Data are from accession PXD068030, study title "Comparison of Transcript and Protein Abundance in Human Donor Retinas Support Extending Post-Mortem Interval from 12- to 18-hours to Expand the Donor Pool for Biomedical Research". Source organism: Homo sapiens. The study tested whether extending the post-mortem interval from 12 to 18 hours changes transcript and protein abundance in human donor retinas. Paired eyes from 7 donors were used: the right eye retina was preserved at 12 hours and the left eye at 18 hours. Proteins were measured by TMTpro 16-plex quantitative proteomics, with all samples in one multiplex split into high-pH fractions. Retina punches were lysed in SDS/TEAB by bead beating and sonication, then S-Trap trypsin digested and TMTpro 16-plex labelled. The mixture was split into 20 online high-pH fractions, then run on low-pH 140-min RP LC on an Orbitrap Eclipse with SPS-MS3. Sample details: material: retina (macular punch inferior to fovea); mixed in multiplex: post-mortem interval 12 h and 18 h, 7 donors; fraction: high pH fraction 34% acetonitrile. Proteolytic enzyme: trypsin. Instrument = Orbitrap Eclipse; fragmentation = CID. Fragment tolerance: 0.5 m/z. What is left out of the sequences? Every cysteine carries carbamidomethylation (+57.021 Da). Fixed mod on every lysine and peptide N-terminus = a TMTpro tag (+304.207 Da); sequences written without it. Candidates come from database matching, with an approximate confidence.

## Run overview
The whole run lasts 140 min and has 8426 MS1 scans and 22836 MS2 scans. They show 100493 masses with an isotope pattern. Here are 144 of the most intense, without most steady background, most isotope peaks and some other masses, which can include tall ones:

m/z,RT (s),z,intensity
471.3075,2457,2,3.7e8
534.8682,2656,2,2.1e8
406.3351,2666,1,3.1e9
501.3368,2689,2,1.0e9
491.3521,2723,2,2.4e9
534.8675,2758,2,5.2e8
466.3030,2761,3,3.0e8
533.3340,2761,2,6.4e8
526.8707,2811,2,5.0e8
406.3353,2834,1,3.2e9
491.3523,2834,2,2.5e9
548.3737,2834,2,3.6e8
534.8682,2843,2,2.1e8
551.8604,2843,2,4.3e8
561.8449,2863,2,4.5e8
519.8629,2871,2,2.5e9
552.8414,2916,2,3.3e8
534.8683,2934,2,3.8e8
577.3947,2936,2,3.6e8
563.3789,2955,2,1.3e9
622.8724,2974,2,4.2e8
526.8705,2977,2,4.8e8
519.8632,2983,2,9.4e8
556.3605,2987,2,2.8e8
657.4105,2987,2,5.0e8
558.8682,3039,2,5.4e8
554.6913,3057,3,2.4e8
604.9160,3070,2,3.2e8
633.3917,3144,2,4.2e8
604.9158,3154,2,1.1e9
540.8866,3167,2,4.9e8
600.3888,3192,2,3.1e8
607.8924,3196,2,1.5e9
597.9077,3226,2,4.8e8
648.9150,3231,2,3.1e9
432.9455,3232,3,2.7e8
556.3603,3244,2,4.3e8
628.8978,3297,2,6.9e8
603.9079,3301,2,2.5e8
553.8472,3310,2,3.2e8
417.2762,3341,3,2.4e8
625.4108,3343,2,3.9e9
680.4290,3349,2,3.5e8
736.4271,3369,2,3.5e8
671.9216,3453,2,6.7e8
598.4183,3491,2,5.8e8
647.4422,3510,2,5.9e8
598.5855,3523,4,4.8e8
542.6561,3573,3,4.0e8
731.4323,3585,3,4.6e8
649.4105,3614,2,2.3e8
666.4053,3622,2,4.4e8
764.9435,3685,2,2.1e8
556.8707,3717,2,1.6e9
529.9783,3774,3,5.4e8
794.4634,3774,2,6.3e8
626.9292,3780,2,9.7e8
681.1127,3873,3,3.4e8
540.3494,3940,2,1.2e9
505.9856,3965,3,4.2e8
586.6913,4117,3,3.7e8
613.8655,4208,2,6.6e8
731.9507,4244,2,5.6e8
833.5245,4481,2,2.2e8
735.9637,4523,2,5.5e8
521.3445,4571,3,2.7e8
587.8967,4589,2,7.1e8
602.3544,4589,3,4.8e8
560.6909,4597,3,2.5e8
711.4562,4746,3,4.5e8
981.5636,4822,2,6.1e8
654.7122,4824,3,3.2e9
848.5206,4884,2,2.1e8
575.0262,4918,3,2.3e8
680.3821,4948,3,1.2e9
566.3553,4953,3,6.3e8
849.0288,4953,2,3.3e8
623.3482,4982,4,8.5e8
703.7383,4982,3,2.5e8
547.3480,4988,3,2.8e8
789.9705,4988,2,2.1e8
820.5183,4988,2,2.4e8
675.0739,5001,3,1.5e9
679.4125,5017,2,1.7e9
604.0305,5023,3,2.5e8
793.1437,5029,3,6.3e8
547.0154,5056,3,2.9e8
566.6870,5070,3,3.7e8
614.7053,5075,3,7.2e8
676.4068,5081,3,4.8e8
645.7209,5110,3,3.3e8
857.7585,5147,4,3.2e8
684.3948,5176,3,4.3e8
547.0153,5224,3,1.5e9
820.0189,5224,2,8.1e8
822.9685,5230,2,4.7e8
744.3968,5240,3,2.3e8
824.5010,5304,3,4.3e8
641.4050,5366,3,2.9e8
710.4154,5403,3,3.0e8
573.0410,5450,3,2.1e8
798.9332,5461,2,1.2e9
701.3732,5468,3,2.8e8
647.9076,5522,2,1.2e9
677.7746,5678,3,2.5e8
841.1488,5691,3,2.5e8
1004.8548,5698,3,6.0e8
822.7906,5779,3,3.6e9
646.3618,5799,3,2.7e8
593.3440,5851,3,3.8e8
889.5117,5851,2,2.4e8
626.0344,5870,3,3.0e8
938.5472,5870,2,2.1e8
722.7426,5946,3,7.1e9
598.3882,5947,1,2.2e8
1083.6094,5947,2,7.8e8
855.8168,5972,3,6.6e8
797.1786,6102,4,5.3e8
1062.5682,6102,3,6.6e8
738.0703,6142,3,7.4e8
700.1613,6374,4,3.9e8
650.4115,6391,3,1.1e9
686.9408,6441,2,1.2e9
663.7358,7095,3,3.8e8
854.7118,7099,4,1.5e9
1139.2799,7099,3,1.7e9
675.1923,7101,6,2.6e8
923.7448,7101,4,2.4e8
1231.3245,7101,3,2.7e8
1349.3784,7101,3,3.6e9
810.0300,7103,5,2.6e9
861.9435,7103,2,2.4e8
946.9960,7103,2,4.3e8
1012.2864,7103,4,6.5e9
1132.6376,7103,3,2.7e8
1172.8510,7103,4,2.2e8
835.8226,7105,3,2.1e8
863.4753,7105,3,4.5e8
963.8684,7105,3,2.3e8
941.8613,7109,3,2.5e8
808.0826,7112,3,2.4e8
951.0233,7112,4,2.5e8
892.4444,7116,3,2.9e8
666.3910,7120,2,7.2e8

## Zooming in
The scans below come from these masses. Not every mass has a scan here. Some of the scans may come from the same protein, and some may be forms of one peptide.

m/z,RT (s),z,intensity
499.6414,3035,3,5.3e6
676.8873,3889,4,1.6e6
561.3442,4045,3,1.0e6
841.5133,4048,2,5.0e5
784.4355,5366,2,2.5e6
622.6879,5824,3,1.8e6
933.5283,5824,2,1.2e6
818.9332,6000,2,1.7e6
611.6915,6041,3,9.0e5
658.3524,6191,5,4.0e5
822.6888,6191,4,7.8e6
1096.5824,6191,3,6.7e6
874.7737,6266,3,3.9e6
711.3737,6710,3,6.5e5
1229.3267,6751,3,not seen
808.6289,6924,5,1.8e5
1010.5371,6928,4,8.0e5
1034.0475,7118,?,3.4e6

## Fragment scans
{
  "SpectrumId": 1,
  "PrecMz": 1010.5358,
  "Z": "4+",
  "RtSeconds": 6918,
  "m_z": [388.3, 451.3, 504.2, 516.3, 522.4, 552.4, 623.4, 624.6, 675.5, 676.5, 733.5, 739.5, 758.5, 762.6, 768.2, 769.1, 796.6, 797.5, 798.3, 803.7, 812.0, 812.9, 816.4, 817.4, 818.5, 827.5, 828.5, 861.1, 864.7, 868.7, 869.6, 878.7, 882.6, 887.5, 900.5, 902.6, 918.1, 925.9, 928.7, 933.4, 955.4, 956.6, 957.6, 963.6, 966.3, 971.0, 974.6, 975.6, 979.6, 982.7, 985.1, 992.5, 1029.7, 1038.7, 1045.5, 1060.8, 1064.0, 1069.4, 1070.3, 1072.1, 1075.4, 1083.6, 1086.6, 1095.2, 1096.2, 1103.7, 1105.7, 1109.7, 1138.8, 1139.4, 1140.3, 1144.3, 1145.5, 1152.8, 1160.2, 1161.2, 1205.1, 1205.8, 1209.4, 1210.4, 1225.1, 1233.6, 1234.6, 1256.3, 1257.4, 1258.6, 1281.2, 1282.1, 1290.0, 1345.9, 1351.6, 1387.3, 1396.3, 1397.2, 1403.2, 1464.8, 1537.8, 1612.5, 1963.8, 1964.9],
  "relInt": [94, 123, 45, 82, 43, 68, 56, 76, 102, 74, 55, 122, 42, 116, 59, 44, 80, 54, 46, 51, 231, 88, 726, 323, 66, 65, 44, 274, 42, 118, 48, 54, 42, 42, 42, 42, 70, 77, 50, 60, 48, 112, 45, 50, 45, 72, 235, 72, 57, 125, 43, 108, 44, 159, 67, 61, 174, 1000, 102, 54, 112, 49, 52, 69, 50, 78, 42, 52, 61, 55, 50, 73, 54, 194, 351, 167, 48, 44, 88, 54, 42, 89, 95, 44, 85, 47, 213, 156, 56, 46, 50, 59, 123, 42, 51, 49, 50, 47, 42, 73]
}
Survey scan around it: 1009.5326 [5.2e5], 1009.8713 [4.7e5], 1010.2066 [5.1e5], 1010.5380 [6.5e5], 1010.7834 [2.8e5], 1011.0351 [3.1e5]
Labelled peaks: 816.4 = y(7), 675.5 = y(9)^2 +TK, 739.5 = y(10)^2 +Q, 861.1 = y(12)^2 +NE, 974.6 = y(14)^2 +NI, 1038.7 = y(15)^2 +Q, 1152.8 = y(17)^2 +DI, 1209.4 = y(18)^2 +L, 1403.2 = y(21)^2 +CEV, 504.2 = b(2) +AQ, 827.5 = b(5) +PII, 956.6 = b(6) +E, 1234.6 = b(8) +FM, 762.6 = b(10)^2 +CE, 812.0 = b(11)^2 +V, 868.7 = b(12)^2 +L, 982.7 = b(14)^2 +DI, 1160.2 = b(17)^2 +QNI, 1345.9 = b(20)^2 +NEQ, 1396.3 = b(21)^2 +T, 1612.5 = b(22)^2 +K, 817.4 = y(7) 13C, 828.5 = b(5) 13C, 957.6 = b(6) 13C
Possible peptides:
* AQPIIEFMCEVLDIQNINEQTKPLTDSQR (0.99)
Source protein: Protein argonaute-4 (AGO4, Q9HCK5)

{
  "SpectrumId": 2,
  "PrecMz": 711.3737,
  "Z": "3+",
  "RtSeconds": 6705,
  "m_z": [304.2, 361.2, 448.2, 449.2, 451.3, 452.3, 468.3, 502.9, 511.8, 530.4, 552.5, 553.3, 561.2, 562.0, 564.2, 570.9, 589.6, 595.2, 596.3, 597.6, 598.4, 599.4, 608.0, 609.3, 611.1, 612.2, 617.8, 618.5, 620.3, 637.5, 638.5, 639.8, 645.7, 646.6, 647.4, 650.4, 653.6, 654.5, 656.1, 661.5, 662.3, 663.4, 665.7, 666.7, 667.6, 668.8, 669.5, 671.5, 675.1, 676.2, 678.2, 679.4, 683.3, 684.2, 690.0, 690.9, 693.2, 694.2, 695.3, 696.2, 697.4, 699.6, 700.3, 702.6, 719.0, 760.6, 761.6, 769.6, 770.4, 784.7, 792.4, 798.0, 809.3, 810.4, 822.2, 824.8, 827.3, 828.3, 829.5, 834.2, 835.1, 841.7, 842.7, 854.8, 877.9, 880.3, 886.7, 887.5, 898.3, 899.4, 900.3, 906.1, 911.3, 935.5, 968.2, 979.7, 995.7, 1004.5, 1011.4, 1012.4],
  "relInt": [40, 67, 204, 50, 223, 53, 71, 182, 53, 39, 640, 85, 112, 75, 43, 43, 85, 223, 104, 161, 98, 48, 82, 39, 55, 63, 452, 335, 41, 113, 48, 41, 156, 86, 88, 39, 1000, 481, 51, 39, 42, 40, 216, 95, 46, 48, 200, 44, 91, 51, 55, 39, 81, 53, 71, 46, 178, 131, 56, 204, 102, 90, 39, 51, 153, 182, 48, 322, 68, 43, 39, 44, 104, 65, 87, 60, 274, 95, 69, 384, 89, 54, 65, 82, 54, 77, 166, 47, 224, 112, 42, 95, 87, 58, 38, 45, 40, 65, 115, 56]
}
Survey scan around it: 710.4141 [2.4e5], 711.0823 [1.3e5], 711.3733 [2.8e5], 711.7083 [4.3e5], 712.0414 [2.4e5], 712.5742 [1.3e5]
Labelled peaks: 304.2 = y(2) +ER, 361.2 = y(3) +G, 448.2 = y(4) +S, 595.2 = y(5) +M[+15.9949], 696.2 = y(6) +T, 827.3 = y(7) +M, 898.3 = y(8) +A, 1011.4 = y(9) +L, 935.5 = b(6), 561.2 = b(8)^2 +SV, 617.8 = b(9)^2 +L, 653.6 = b(10)^2 +A, 719.0 = b(11)^2 +M, 769.6 = b(12)^2 +T, 886.7 = b(14)^2 +M[+15.9949]S, 678.2 = y(6)-18, 809.3 = y(7)-18, 1004.5 = b(7)-18, 552.5 = b(8)-18^2, 834.2 = b(13)-18^2, 906.1 = b(15)-18^2, 449.2 = y(4) 13C, 596.3 = y(5) 13C, 697.4 = y(6) 13C, 810.4 = y(7)-18 13C, 828.3 = y(7) 13C, 899.4 = y(8) 13C, 1012.4 = y(9) 13C
Possible peptides:
* FAADIISVLAMTM[+15.9949]SGER (0.99)
Source protein: 26S proteasome non-ATPase regulatory subunit 2 (PSMD2, Q13200)

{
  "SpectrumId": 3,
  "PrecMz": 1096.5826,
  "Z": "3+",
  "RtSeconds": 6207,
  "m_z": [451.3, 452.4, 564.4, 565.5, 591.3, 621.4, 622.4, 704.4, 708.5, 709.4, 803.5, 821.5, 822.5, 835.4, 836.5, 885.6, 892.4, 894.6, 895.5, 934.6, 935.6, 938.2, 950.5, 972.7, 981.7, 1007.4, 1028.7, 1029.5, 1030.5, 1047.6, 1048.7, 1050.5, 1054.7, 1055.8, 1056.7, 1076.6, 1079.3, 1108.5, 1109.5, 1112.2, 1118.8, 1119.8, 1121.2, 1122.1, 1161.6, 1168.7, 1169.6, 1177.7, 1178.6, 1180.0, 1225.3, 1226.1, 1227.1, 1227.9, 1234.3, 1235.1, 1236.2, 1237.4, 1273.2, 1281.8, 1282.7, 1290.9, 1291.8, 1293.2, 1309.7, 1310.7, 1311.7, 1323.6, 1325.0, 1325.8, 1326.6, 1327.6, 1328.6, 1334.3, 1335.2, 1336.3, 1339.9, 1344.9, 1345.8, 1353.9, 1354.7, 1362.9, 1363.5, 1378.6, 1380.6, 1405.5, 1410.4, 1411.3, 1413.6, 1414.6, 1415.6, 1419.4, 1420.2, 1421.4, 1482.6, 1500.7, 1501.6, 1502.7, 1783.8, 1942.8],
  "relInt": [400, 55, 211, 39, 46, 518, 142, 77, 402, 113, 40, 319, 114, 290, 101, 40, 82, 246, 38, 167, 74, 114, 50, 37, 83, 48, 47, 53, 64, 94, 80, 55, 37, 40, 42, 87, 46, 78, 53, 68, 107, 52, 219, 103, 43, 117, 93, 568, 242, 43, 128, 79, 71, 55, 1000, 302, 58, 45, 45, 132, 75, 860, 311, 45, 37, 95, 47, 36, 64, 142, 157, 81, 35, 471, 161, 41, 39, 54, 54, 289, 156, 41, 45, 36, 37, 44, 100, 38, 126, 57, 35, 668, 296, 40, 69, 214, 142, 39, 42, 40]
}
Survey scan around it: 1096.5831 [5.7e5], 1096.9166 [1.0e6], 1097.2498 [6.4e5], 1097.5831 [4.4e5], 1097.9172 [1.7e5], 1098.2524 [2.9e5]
Labelled peaks: 451.3 = y(1) +K, 564.4 = y(2) +L, 621.4 = y(3) +G, 708.5 = y(4) +S, 821.5 = y(5) +L, 934.6 = y(6) +I, 1047.6 = y(7) +L, 1118.8 = y(8) +A, 894.6 = y(15)^2, 938.2 = y(16)^2 +S, 981.7 = y(17)^2 +S, 591.3 = b(3) +GTQ, 704.4 = b(4) +L, 835.4 = b(5) +M, 950.5 = b(6) +N[+0.9840], 1007.4 = b(7) +G, 1108.5 = b(8) +T, 1326.6 = b(10) +SM, 1413.6 = b(11) +S, 1500.7 = b(12) +S, 892.4 = b(15)^2 +PNA, 1942.8 = b(16) +C, 1121.2 = b(20)^2, 1177.7 = b(21)^2 +L, 1234.3 = b(22)^2 +I, 1290.9 = b(23)^2 +L, 1334.3 = b(24)^2 +S, 1362.9 = b(25)^2 +G, 1419.4 = b(26)^2 +L, 803.5 = y(5)-18, 1482.6 = b(12)-18, 1076.6 = b(19)-18^2, 1168.7 = b(21)-18^2, 1225.3 = b(22)-18^2, 1281.8 = b(23)-18^2, 1353.9 = b(25)-18^2, 1410.4 = b(26)-18^2, 452.4 = y(1) 13C, 565.5 = y(2) 13C, 622.4 = y(3) 13C, 709.4 = y(4) 13C, 822.5 = y(5) 13C, 836.5 = b(5) 13C, 935.6 = y(6) 13C, 1109.5 = b(8) 13C, 1119.8 = y(8) 13C, 1327.6 = b(10) 13C, 1414.6 = b(11) 13C, 1501.6 = b(12) 13C
Possible peptides:
* GTQLMN[+0.9840]GTSMSSPNACGGIALILSGLK (0.98)
Source protein: Tripeptidyl-peptidase 2 (TPP2, P29144)

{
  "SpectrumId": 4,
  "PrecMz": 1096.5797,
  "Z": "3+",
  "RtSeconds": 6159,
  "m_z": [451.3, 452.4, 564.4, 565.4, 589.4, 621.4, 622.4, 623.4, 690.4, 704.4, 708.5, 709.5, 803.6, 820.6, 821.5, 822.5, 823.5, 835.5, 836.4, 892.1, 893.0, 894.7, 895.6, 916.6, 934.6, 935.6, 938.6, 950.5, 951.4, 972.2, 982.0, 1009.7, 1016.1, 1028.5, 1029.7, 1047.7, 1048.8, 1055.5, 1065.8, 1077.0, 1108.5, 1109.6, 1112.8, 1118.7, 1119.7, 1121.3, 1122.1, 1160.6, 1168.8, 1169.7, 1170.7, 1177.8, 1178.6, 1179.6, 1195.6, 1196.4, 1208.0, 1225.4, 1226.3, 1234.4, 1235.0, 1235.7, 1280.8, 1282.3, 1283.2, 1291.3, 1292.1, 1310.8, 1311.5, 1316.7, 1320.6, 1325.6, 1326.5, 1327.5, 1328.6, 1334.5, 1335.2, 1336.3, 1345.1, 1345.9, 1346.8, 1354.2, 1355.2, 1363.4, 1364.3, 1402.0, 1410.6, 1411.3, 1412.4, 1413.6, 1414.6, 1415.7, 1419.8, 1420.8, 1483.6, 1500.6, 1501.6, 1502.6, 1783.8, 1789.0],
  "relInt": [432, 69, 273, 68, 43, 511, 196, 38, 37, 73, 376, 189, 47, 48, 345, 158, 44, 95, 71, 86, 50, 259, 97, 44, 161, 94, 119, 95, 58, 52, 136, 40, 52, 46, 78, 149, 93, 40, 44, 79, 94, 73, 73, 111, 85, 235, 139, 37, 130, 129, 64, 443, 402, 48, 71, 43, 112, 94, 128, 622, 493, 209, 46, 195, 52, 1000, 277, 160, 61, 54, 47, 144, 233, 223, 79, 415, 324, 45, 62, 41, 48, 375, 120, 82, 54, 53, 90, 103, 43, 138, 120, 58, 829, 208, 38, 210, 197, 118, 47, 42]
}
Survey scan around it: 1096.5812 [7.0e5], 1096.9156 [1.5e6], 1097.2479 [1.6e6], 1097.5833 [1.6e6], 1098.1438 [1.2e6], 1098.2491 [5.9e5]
The same precursor as scan 3. Shared peaks include scan 3's y(3), y(4), y(5), y(6), y(7), y(8), y(15)^2 and y(17)^2.
Labelled peaks: 451.3 = y(1) +K, 564.4 = y(2) +L, 621.4 = y(3) +G, 708.5 = y(4) +S, 821.5 = y(5) +L, 934.6 = y(6) +I, 1047.7 = y(7) +L, 1118.7 = y(8) +A, 1345.9 = y(11) +GGI, 894.7 = y(15)^2, 982.0 = y(17)^2 +SS, 704.4 = b(4), 835.5 = b(5) +M, 950.5 = b(6) +N[+0.9840], 1108.5 = b(8) +GT, 1195.6 = b(9) +S, 1326.5 = b(10) +M, 1413.6 = b(11) +S, 1500.6 = b(12) +S, 892.1 = b(15)^2 +PNA, 1121.3 = b(20)^2, 1177.8 = b(21)^2 +L, 1234.4 = b(22)^2 +I, 1334.5 = b(24)^2 +LS, 690.4 = y(4)-18, 803.6 = y(5)-18, 916.6 = y(6)-18, 1029.7 = y(7)-18, 1160.6 = y(21)-18^2, 1483.6 = b(12)-17, 1168.8 = b(21)-18^2, 1225.4 = b(22)-18^2, 452.4 = y(1) 13C, 565.4 = y(2) 13C, 622.4 = y(3) 13C, 709.5 = y(4) 13C, 822.5 = y(5) 13C, 935.6 = y(6) 13C, 951.4 = b(6) 13C, 1048.8 = y(7) 13C, 1109.6 = b(8) 13C, 1119.7 = y(8) 13C, 1196.4 = b(9) 13C, 1327.5 = b(10) 13C, 1414.6 = b(11) 13C, 1501.6 = b(12) 13C
Possible peptides:
* GTQLMN[+0.9840]GTSMSSPNACGGIALILSGLK (0.95)
Source protein: Tripeptidyl-peptidase 2 (TPP2, P29144)

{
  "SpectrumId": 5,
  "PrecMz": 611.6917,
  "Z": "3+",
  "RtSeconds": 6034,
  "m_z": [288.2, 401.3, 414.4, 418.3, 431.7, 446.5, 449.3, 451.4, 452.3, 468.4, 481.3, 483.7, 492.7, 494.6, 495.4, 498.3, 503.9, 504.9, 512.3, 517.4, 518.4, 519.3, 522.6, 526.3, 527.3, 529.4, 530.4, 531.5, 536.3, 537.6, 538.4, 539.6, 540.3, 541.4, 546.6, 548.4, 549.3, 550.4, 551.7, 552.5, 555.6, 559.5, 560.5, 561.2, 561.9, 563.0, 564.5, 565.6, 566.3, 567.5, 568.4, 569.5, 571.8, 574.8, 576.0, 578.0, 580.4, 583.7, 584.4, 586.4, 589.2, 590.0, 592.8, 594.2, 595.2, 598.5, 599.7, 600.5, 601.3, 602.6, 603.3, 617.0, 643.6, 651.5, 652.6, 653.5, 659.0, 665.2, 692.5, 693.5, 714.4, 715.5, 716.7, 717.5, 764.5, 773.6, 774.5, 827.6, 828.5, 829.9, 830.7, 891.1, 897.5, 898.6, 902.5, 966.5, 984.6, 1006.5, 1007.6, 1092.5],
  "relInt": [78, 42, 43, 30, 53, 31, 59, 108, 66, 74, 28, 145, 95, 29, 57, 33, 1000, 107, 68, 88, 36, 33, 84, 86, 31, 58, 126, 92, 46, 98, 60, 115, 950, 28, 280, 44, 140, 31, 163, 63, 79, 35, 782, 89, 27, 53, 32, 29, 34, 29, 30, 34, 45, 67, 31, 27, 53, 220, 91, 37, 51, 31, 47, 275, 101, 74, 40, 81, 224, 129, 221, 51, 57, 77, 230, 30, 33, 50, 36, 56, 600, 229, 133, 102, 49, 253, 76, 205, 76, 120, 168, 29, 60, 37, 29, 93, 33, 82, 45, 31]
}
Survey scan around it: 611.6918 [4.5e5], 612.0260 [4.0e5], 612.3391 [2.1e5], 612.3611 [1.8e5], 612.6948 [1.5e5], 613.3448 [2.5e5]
Labelled peaks: 288.2 = y(2) +LR, 401.3 = y(3) +L, 530.4 = y(4) +E, 601.3 = y(5) +A, 714.4 = y(6) +I, 827.6 = y(7) +I, 418.3 = b(1) +I, 517.4 = b(2) +V, 1006.5 = b(7), 503.9 = b(7)^2, 560.5 = b(8)^2 +I, 652.6 = b(10)^2 +IA, 773.6 = b(12)^2 +EL, 829.9 = b(13)^2 +L, 584.4 = y(5)-17, 518.4 = b(2) 13C, 715.5 = y(6) 13C, 828.5 = y(7) 13C, 1007.6 = b(7) 13C
Possible peptides:
* IVSCGNAIIAELLR (0.99)
Source protein: WASH complex subunit 5 (WASHC5, Q12768)

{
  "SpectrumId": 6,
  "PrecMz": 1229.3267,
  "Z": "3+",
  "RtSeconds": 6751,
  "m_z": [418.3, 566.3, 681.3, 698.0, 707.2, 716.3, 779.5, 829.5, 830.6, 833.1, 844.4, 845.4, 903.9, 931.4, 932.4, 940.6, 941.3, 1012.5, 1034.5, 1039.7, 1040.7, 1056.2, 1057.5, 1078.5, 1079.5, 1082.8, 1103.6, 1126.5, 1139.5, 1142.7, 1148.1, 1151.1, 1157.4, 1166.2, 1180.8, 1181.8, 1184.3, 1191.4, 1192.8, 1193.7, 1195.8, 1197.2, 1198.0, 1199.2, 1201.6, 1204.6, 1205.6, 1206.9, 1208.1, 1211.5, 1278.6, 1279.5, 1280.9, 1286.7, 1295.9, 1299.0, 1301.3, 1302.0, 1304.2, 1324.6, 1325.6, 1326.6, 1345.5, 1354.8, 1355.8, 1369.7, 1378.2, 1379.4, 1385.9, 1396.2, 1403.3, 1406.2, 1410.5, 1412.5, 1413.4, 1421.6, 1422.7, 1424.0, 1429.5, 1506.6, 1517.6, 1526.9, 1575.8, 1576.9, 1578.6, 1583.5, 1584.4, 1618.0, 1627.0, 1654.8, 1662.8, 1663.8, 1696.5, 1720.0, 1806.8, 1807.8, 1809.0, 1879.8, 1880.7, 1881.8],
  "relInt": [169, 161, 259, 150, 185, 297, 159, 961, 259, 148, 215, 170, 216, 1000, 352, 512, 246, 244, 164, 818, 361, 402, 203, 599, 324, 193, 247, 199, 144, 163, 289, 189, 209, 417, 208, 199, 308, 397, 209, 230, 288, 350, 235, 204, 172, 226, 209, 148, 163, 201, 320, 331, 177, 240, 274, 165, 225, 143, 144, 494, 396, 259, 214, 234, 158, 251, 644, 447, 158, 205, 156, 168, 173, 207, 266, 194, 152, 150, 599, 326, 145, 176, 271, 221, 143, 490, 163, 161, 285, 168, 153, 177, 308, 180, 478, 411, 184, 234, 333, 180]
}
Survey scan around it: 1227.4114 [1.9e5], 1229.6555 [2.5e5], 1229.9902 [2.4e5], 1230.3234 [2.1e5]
Labelled peaks: 566.3 = y(2) +DK, 681.3 = y(3) +D, 844.4 = y(4) +Y, 931.4 = y(5) +S, 1078.5 = y(6) +F, 1191.4 = y(7) +L, 1278.6 = y(8) +S, 1506.6 = y(10) +DL, 1879.8 = y(13) +PYL, 940.6 = y(13)^2, 1012.5 = y(15)^2 +GS, 1056.2 = y(16)^2 +S, 1280.9 = y(20)^2, 1324.6 = y(21)^2 +S, 1429.5 = y(23)^2 +PI, 1578.6 = y(26)^2 +GQL, 418.3 = b(1) +L, 716.3 = b(4) +LGQ, 829.5 = b(5) +L, 1039.7 = b(7) +PI, 1126.5 = b(8) +S, 1575.8 = b(12), 1662.8 = b(13) +S, 1720.0 = b(14) +G, 1806.8 = b(15) +S, 903.9 = b(15)^2, 1148.1 = b(19)^2, 1204.6 = b(20)^2 +L, 1378.2 = b(23)^2 +SLF, 1421.6 = b(24)^2 +S, 830.6 = b(5) 13C, 932.4 = y(5) 13C, 1040.7 = b(7) 13C, 1079.5 = y(6) 13C, 1576.9 = b(12) 13C, 1663.8 = b(13) 13C, 1807.8 = b(15) 13C, 1880.7 = y(13) 13C
Possible peptides:
* LLGQLPISAQSYSGSPYLDLSLFSYDDK (0.99)
Source protein: DET1 homolog (DET1, Q7L5Y6)

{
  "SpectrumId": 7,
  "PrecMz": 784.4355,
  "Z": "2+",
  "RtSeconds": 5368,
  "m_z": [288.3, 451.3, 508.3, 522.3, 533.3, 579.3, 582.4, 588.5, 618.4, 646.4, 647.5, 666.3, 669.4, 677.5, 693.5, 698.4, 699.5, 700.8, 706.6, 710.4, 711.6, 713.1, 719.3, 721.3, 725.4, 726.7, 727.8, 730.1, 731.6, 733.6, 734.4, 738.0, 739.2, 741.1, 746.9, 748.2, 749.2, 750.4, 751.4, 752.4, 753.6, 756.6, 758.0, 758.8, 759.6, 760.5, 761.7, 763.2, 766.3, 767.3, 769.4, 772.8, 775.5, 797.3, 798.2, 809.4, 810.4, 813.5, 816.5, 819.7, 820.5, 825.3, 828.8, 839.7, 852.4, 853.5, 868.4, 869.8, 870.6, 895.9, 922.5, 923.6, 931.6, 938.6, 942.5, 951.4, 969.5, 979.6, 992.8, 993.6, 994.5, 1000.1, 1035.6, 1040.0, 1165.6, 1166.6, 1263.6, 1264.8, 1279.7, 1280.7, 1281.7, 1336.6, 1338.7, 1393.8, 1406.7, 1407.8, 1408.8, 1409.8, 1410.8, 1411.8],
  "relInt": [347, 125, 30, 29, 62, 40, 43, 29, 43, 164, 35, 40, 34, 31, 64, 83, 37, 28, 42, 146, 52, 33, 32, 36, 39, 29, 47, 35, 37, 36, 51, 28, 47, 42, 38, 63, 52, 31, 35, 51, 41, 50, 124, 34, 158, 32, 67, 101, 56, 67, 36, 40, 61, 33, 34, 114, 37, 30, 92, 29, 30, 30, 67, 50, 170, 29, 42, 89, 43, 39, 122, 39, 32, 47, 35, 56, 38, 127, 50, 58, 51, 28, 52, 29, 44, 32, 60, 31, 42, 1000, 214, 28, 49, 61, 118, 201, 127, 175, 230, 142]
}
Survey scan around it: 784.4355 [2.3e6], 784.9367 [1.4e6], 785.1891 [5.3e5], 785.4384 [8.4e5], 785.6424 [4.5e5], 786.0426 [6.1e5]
Labelled peaks: 288.3 = y(2) +IR, 752.4 = y(5) +YWD, 809.4 = y(6) +G, 922.5 = y(7) +L, 1035.6 = y(8) +I, 533.3 = b(2) +PM, 646.4 = b(3) +I, 759.6 = b(4) +L, 816.5 = b(5) +G, 979.6 = b(6) +Y, 1165.6 = b(7) +W, 1280.7 = b(8) +D, 1393.8 = b(9) +I, 734.4 = y(5)-18, 618.4 = a(3), 731.6 = a(4), 647.5 = b(3) 13C, 760.5 = b(4) 13C, 810.4 = y(6) 13C, 923.6 = y(7) 13C, 1281.7 = b(8) 13C
Possible peptides:
* PMILGYWDIR (0.99)
Source protein: Glutathione S-transferase Mu 1 (GSTM1, P09488)

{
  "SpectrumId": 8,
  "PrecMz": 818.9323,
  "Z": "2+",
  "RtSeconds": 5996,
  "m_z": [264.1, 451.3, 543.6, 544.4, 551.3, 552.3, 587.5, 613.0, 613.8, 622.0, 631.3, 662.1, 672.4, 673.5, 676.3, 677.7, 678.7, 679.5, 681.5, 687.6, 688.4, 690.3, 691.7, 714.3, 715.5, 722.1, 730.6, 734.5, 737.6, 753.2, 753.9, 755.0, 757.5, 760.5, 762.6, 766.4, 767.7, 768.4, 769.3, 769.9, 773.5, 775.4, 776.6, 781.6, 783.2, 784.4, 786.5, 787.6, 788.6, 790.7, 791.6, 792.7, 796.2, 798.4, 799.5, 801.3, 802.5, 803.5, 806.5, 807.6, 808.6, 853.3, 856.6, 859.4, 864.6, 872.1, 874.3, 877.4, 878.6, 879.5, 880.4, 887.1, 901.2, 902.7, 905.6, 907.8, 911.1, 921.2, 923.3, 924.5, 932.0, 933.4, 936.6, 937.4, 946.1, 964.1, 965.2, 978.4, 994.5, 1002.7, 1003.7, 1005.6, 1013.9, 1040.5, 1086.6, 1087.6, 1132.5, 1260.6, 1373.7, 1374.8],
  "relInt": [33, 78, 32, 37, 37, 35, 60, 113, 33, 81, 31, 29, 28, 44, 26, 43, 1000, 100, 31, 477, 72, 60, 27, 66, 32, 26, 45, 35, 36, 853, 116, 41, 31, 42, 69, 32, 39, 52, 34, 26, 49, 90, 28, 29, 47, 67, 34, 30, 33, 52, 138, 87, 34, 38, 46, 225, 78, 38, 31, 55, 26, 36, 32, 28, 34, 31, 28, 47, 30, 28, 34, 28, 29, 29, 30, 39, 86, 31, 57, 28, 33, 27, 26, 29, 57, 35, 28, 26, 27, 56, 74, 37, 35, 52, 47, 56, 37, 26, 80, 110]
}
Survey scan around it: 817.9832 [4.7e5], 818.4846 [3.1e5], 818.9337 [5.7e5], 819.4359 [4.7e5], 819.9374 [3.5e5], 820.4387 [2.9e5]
Labelled peaks: 264.1 = y(2) +MN, 551.3 = y(5) +SSL, 714.3 = y(6) +Y, 877.4 = y(7) +Y, 673.5 = b(4), 760.5 = b(5) +S, 1086.6 = b(7) +YY, 1260.6 = b(9) +SS, 1373.7 = b(10) +L, 859.4 = y(7)-18, 905.6 = b(6)-18, 715.5 = y(6) 13C, 878.6 = y(7) 13C
Possible peptides:
* AALLSYYSSLMN (0.80)
* other (0.20)
Source protein: Peripherin-2 (PRPH2, P23942), if the peptide is right

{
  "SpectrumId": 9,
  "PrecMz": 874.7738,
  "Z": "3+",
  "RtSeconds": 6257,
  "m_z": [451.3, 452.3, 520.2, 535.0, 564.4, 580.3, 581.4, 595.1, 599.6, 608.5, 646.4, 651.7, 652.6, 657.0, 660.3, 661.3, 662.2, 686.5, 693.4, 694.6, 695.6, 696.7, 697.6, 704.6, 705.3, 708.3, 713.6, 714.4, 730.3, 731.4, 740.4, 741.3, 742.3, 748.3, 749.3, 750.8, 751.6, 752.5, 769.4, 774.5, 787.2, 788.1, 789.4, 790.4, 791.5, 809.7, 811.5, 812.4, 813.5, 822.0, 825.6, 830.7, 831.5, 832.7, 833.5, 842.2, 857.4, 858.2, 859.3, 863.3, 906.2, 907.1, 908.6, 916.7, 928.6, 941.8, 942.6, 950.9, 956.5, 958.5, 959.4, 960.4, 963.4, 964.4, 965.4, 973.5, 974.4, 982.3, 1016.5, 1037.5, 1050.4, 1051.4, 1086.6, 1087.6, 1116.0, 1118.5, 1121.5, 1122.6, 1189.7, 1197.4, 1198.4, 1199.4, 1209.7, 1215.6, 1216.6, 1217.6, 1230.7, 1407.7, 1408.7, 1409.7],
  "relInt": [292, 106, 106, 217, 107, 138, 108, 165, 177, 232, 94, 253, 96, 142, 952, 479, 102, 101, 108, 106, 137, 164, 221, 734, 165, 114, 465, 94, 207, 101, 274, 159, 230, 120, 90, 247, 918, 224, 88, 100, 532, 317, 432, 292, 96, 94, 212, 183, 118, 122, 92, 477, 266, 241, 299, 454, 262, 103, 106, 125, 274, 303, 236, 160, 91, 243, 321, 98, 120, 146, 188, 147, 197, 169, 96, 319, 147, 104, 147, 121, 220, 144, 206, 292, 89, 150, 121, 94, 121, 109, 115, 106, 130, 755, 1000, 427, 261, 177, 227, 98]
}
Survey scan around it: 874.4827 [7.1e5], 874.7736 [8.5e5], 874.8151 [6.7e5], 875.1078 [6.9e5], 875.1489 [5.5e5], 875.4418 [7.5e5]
Labelled peaks: 660.3 = y(6), 789.4 = y(7) +E, 963.4 = y(9) +SS, 1050.4 = y(10) +S, 1197.4 = y(11) +F, 1407.7 = y(13) +PI, 704.6 = y(13)^2, 825.6 = y(15)^2 +LE, 686.5 = b(3) +FFS, 973.5 = b(5) +WT, 1086.6 = b(6) +L, 1215.6 = b(7) +E, 713.6 = b(9)^2 +PI, 787.2 = b(10)^2 +F, 830.7 = b(11)^2 +S, 982.3 = b(14)^2 +SSE, 599.6 = y(11)^2 or b(2), 661.3 = y(6) 13C, 974.4 = b(5) 13C, 1051.4 = y(10) 13C
Possible peptides:
* FFSWTLEPIFSSSEPTSEAR (0.99)
Source protein: Ubiquitin-associated domain-containing protein 2 (UBAC2, Q8NBM4)

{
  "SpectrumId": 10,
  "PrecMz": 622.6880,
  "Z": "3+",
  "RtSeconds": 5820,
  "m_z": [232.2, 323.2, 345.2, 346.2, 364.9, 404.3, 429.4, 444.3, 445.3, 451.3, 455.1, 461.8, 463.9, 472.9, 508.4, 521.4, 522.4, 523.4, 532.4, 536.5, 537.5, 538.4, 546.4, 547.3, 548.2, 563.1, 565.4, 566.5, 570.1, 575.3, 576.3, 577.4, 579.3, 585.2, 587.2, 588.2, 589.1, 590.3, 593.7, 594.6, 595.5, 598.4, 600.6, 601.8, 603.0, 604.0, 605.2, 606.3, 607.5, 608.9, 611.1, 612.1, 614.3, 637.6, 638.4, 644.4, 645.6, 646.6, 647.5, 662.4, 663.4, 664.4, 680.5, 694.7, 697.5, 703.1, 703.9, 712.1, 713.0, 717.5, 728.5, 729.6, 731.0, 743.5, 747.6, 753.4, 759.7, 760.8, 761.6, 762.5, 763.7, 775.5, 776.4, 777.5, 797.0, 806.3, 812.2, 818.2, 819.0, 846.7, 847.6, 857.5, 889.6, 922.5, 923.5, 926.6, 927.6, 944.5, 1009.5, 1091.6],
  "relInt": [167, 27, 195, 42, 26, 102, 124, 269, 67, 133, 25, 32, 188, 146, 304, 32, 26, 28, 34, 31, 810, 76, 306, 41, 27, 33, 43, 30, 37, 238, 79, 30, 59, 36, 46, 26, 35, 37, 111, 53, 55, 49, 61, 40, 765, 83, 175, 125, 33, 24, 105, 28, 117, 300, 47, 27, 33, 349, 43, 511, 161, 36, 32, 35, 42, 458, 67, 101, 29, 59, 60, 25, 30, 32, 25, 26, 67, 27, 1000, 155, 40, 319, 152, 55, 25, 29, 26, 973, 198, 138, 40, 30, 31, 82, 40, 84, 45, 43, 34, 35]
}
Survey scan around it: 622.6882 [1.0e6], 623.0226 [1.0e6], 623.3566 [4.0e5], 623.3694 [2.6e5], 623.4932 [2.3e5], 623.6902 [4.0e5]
Labelled peaks: 232.2 = y(2) +GR, 345.2 = y(3) +I, 444.3 = y(4) +V, 575.3 = y(5) +M, 662.4 = y(6) +S, 775.5 = y(7) +I, 922.5 = y(8) +F, 461.8 = y(8)^2, 1009.5 = y(9) +S, 404.3 = b(1) +V, 614.3 = b(3) +PI, 728.5 = b(4) +N, 857.5 = b(5) +E, 429.4 = b(5)^2, 944.5 = b(6) +S, 472.9 = b(6)^2, 1091.6 = b(7) +F, 546.4 = b(7)^2, 603.0 = b(8)^2 +I, 646.6 = b(9)^2 +S, 712.1 = b(10)^2 +M, 761.6 = b(11)^2 +V, 818.2 = b(12)^2 +I, 846.7 = b(13)^2 +G, 926.6 = b(6)-18, 537.5 = b(7)-18^2, 637.6 = b(9)-18^2, 703.1 = b(10)-18^2, 445.3 = y(4) 13C, 576.3 = y(5) 13C, 663.4 = y(6) 13C, 729.6 = b(4) 13C, 776.4 = y(7) 13C, 923.5 = y(8) 13C
Possible peptides:
* VPINESFISMVIGR (0.99)
Source protein: WASH complex subunit 5 (WASHC5, Q12768)

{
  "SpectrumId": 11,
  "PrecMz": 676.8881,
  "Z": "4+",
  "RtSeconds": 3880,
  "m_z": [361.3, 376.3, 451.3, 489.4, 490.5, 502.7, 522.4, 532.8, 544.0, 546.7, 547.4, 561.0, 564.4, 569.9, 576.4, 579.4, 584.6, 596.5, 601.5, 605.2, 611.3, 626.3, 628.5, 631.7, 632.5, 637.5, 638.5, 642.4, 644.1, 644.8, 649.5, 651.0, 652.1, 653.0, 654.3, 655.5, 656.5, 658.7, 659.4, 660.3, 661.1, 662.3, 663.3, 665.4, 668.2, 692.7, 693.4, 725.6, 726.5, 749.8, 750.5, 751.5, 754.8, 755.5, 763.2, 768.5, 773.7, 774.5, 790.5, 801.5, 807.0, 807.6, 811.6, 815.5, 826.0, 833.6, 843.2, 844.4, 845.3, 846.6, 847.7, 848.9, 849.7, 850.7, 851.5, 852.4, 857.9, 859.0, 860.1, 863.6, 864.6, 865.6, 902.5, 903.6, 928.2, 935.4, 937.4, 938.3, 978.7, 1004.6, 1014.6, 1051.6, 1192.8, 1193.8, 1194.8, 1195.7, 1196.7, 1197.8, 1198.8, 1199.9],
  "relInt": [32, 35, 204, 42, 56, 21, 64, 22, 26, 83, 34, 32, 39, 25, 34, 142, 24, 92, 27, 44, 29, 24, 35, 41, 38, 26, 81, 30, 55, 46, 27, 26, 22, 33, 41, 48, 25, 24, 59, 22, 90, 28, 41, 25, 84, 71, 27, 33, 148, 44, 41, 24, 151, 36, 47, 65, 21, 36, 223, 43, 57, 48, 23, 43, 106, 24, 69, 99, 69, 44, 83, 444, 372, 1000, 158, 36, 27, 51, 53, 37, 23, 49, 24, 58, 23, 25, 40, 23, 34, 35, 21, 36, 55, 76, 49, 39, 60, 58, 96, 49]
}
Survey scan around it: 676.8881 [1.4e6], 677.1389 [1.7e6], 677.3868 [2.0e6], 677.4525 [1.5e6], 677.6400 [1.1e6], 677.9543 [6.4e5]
Labelled peaks: 1004.6 = y(6), 661.1 = y(9)^2 +NMA, 546.7 = b(4)^2, 844.4 = b(14)^3, 850.7 = b(2) or y(4)
Possible peptides:
* LKEIYENMAPGENKR (0.99)
Source protein: 26S proteasome non-ATPase regulatory subunit 2 (PSMD2, Q13200)

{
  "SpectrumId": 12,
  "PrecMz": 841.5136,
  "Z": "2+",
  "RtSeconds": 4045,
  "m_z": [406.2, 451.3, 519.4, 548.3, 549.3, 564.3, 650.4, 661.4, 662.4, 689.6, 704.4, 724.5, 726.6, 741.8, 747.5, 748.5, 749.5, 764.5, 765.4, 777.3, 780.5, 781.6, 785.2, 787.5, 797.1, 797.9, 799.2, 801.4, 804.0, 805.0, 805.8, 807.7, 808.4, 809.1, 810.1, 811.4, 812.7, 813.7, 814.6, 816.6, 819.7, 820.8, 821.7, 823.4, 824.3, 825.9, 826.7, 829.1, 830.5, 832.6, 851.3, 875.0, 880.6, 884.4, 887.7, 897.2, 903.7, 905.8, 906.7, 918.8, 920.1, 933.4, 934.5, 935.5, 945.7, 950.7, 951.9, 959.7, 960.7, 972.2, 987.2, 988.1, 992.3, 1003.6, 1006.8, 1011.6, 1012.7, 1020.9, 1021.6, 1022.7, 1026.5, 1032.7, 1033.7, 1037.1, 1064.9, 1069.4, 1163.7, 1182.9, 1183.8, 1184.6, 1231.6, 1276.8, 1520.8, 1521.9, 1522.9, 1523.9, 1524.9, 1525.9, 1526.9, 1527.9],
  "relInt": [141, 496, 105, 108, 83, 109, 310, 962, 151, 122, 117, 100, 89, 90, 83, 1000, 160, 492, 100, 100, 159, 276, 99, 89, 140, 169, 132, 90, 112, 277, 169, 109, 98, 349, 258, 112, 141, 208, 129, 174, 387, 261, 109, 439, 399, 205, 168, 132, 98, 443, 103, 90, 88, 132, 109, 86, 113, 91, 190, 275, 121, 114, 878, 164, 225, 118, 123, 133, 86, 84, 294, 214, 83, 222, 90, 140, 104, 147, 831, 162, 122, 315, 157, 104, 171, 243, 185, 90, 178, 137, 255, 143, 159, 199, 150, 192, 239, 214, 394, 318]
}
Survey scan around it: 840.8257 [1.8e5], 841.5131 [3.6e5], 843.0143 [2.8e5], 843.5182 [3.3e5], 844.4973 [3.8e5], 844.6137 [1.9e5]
Labelled peaks: 451.3 = y(1) +K, 564.3 = y(2) +L, 661.4 = y(3) +P, 748.5 = y(4) +S, 1032.7 = y(7) +NAV, 1163.7 = y(8) +M, 1276.8 = y(9) +L, 406.2 = b(1) +T, 519.4 = b(2) +L, 650.4 = b(3) +M, 764.5 = b(4) +N, 934.5 = b(6) +AV, 1021.6 = b(7) +S, 1231.6 = b(9) +PL, 747.5 = b(4)-17, 1003.6 = b(7)-18, 832.6 = prec-18^2, 662.4 = y(3) 13C, 749.5 = y(4) 13C, 765.4 = b(4) 13C, 935.5 = b(6) 13C, 1022.7 = b(7) 13C, 1033.7 = y(7) 13C
Possible peptides:
* TLMNAVSPLK (0.98)
Source protein: WASH complex subunit 5 (WASHC5, Q12768)

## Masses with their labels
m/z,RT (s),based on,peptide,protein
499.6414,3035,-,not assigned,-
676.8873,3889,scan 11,LKEIYENMAPGENKR,PSMD2
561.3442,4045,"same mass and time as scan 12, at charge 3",TLMNAVSPLK,WASHC5
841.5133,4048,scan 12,TLMNAVSPLK,WASHC5
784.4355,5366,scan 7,PMILGYWDIR,GSTM1
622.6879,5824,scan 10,VPINESFISMVIGR,WASHC5
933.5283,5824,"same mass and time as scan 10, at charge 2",VPINESFISMVIGR,WASHC5
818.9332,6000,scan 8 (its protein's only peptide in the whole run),AALLSYYSSLMN (uncertain),"PRPH2, if the peptide is right (rests on one peptide)"
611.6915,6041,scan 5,IVSCGNAIIAELLR,WASHC5
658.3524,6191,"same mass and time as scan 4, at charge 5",GTQLMN[+0.9840]GTSMSSPNACGGIALILSGLK,TPP2
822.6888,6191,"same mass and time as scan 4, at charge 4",GTQLMN[+0.9840]GTSMSSPNACGGIALILSGLK,TPP2
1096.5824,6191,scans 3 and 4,GTQLMN[+0.9840]GTSMSSPNACGGIALILSGLK,TPP2
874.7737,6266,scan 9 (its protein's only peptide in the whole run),FFSWTLEPIFSSSEPTSEAR,UBAC2 (rests on one peptide)
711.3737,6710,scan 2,FAADIISVLAMTM[+15.9949]SGER,PSMD2
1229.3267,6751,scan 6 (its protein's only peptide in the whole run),LLGQLPISAQSYSGSPYLDLSLFSYDDK,DET1 (rests on one peptide)
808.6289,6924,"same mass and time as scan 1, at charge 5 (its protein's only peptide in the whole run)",AQPIIEFMCEVLDIQNINEQTKPLTDSQR,AGO4 (rests on one peptide)
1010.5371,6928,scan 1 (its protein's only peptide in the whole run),AQPIIEFMCEVLDIQNINEQTKPLTDSQR,AGO4 (rests on one peptide)
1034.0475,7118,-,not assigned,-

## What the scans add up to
- Scans 2 and 11: 2 peptides of 26S proteasome non-ATPase regulatory subunit 2 (PSMD2, Q13200). These scans cover residues 106-137 of its 908 residues.
- Scans 5, 10 and 12: 3 peptides of WASH complex subunit 5 (WASHC5, Q12768). These scans cover residues 18-31, 215-228 and 911-920 of its 1159 residues.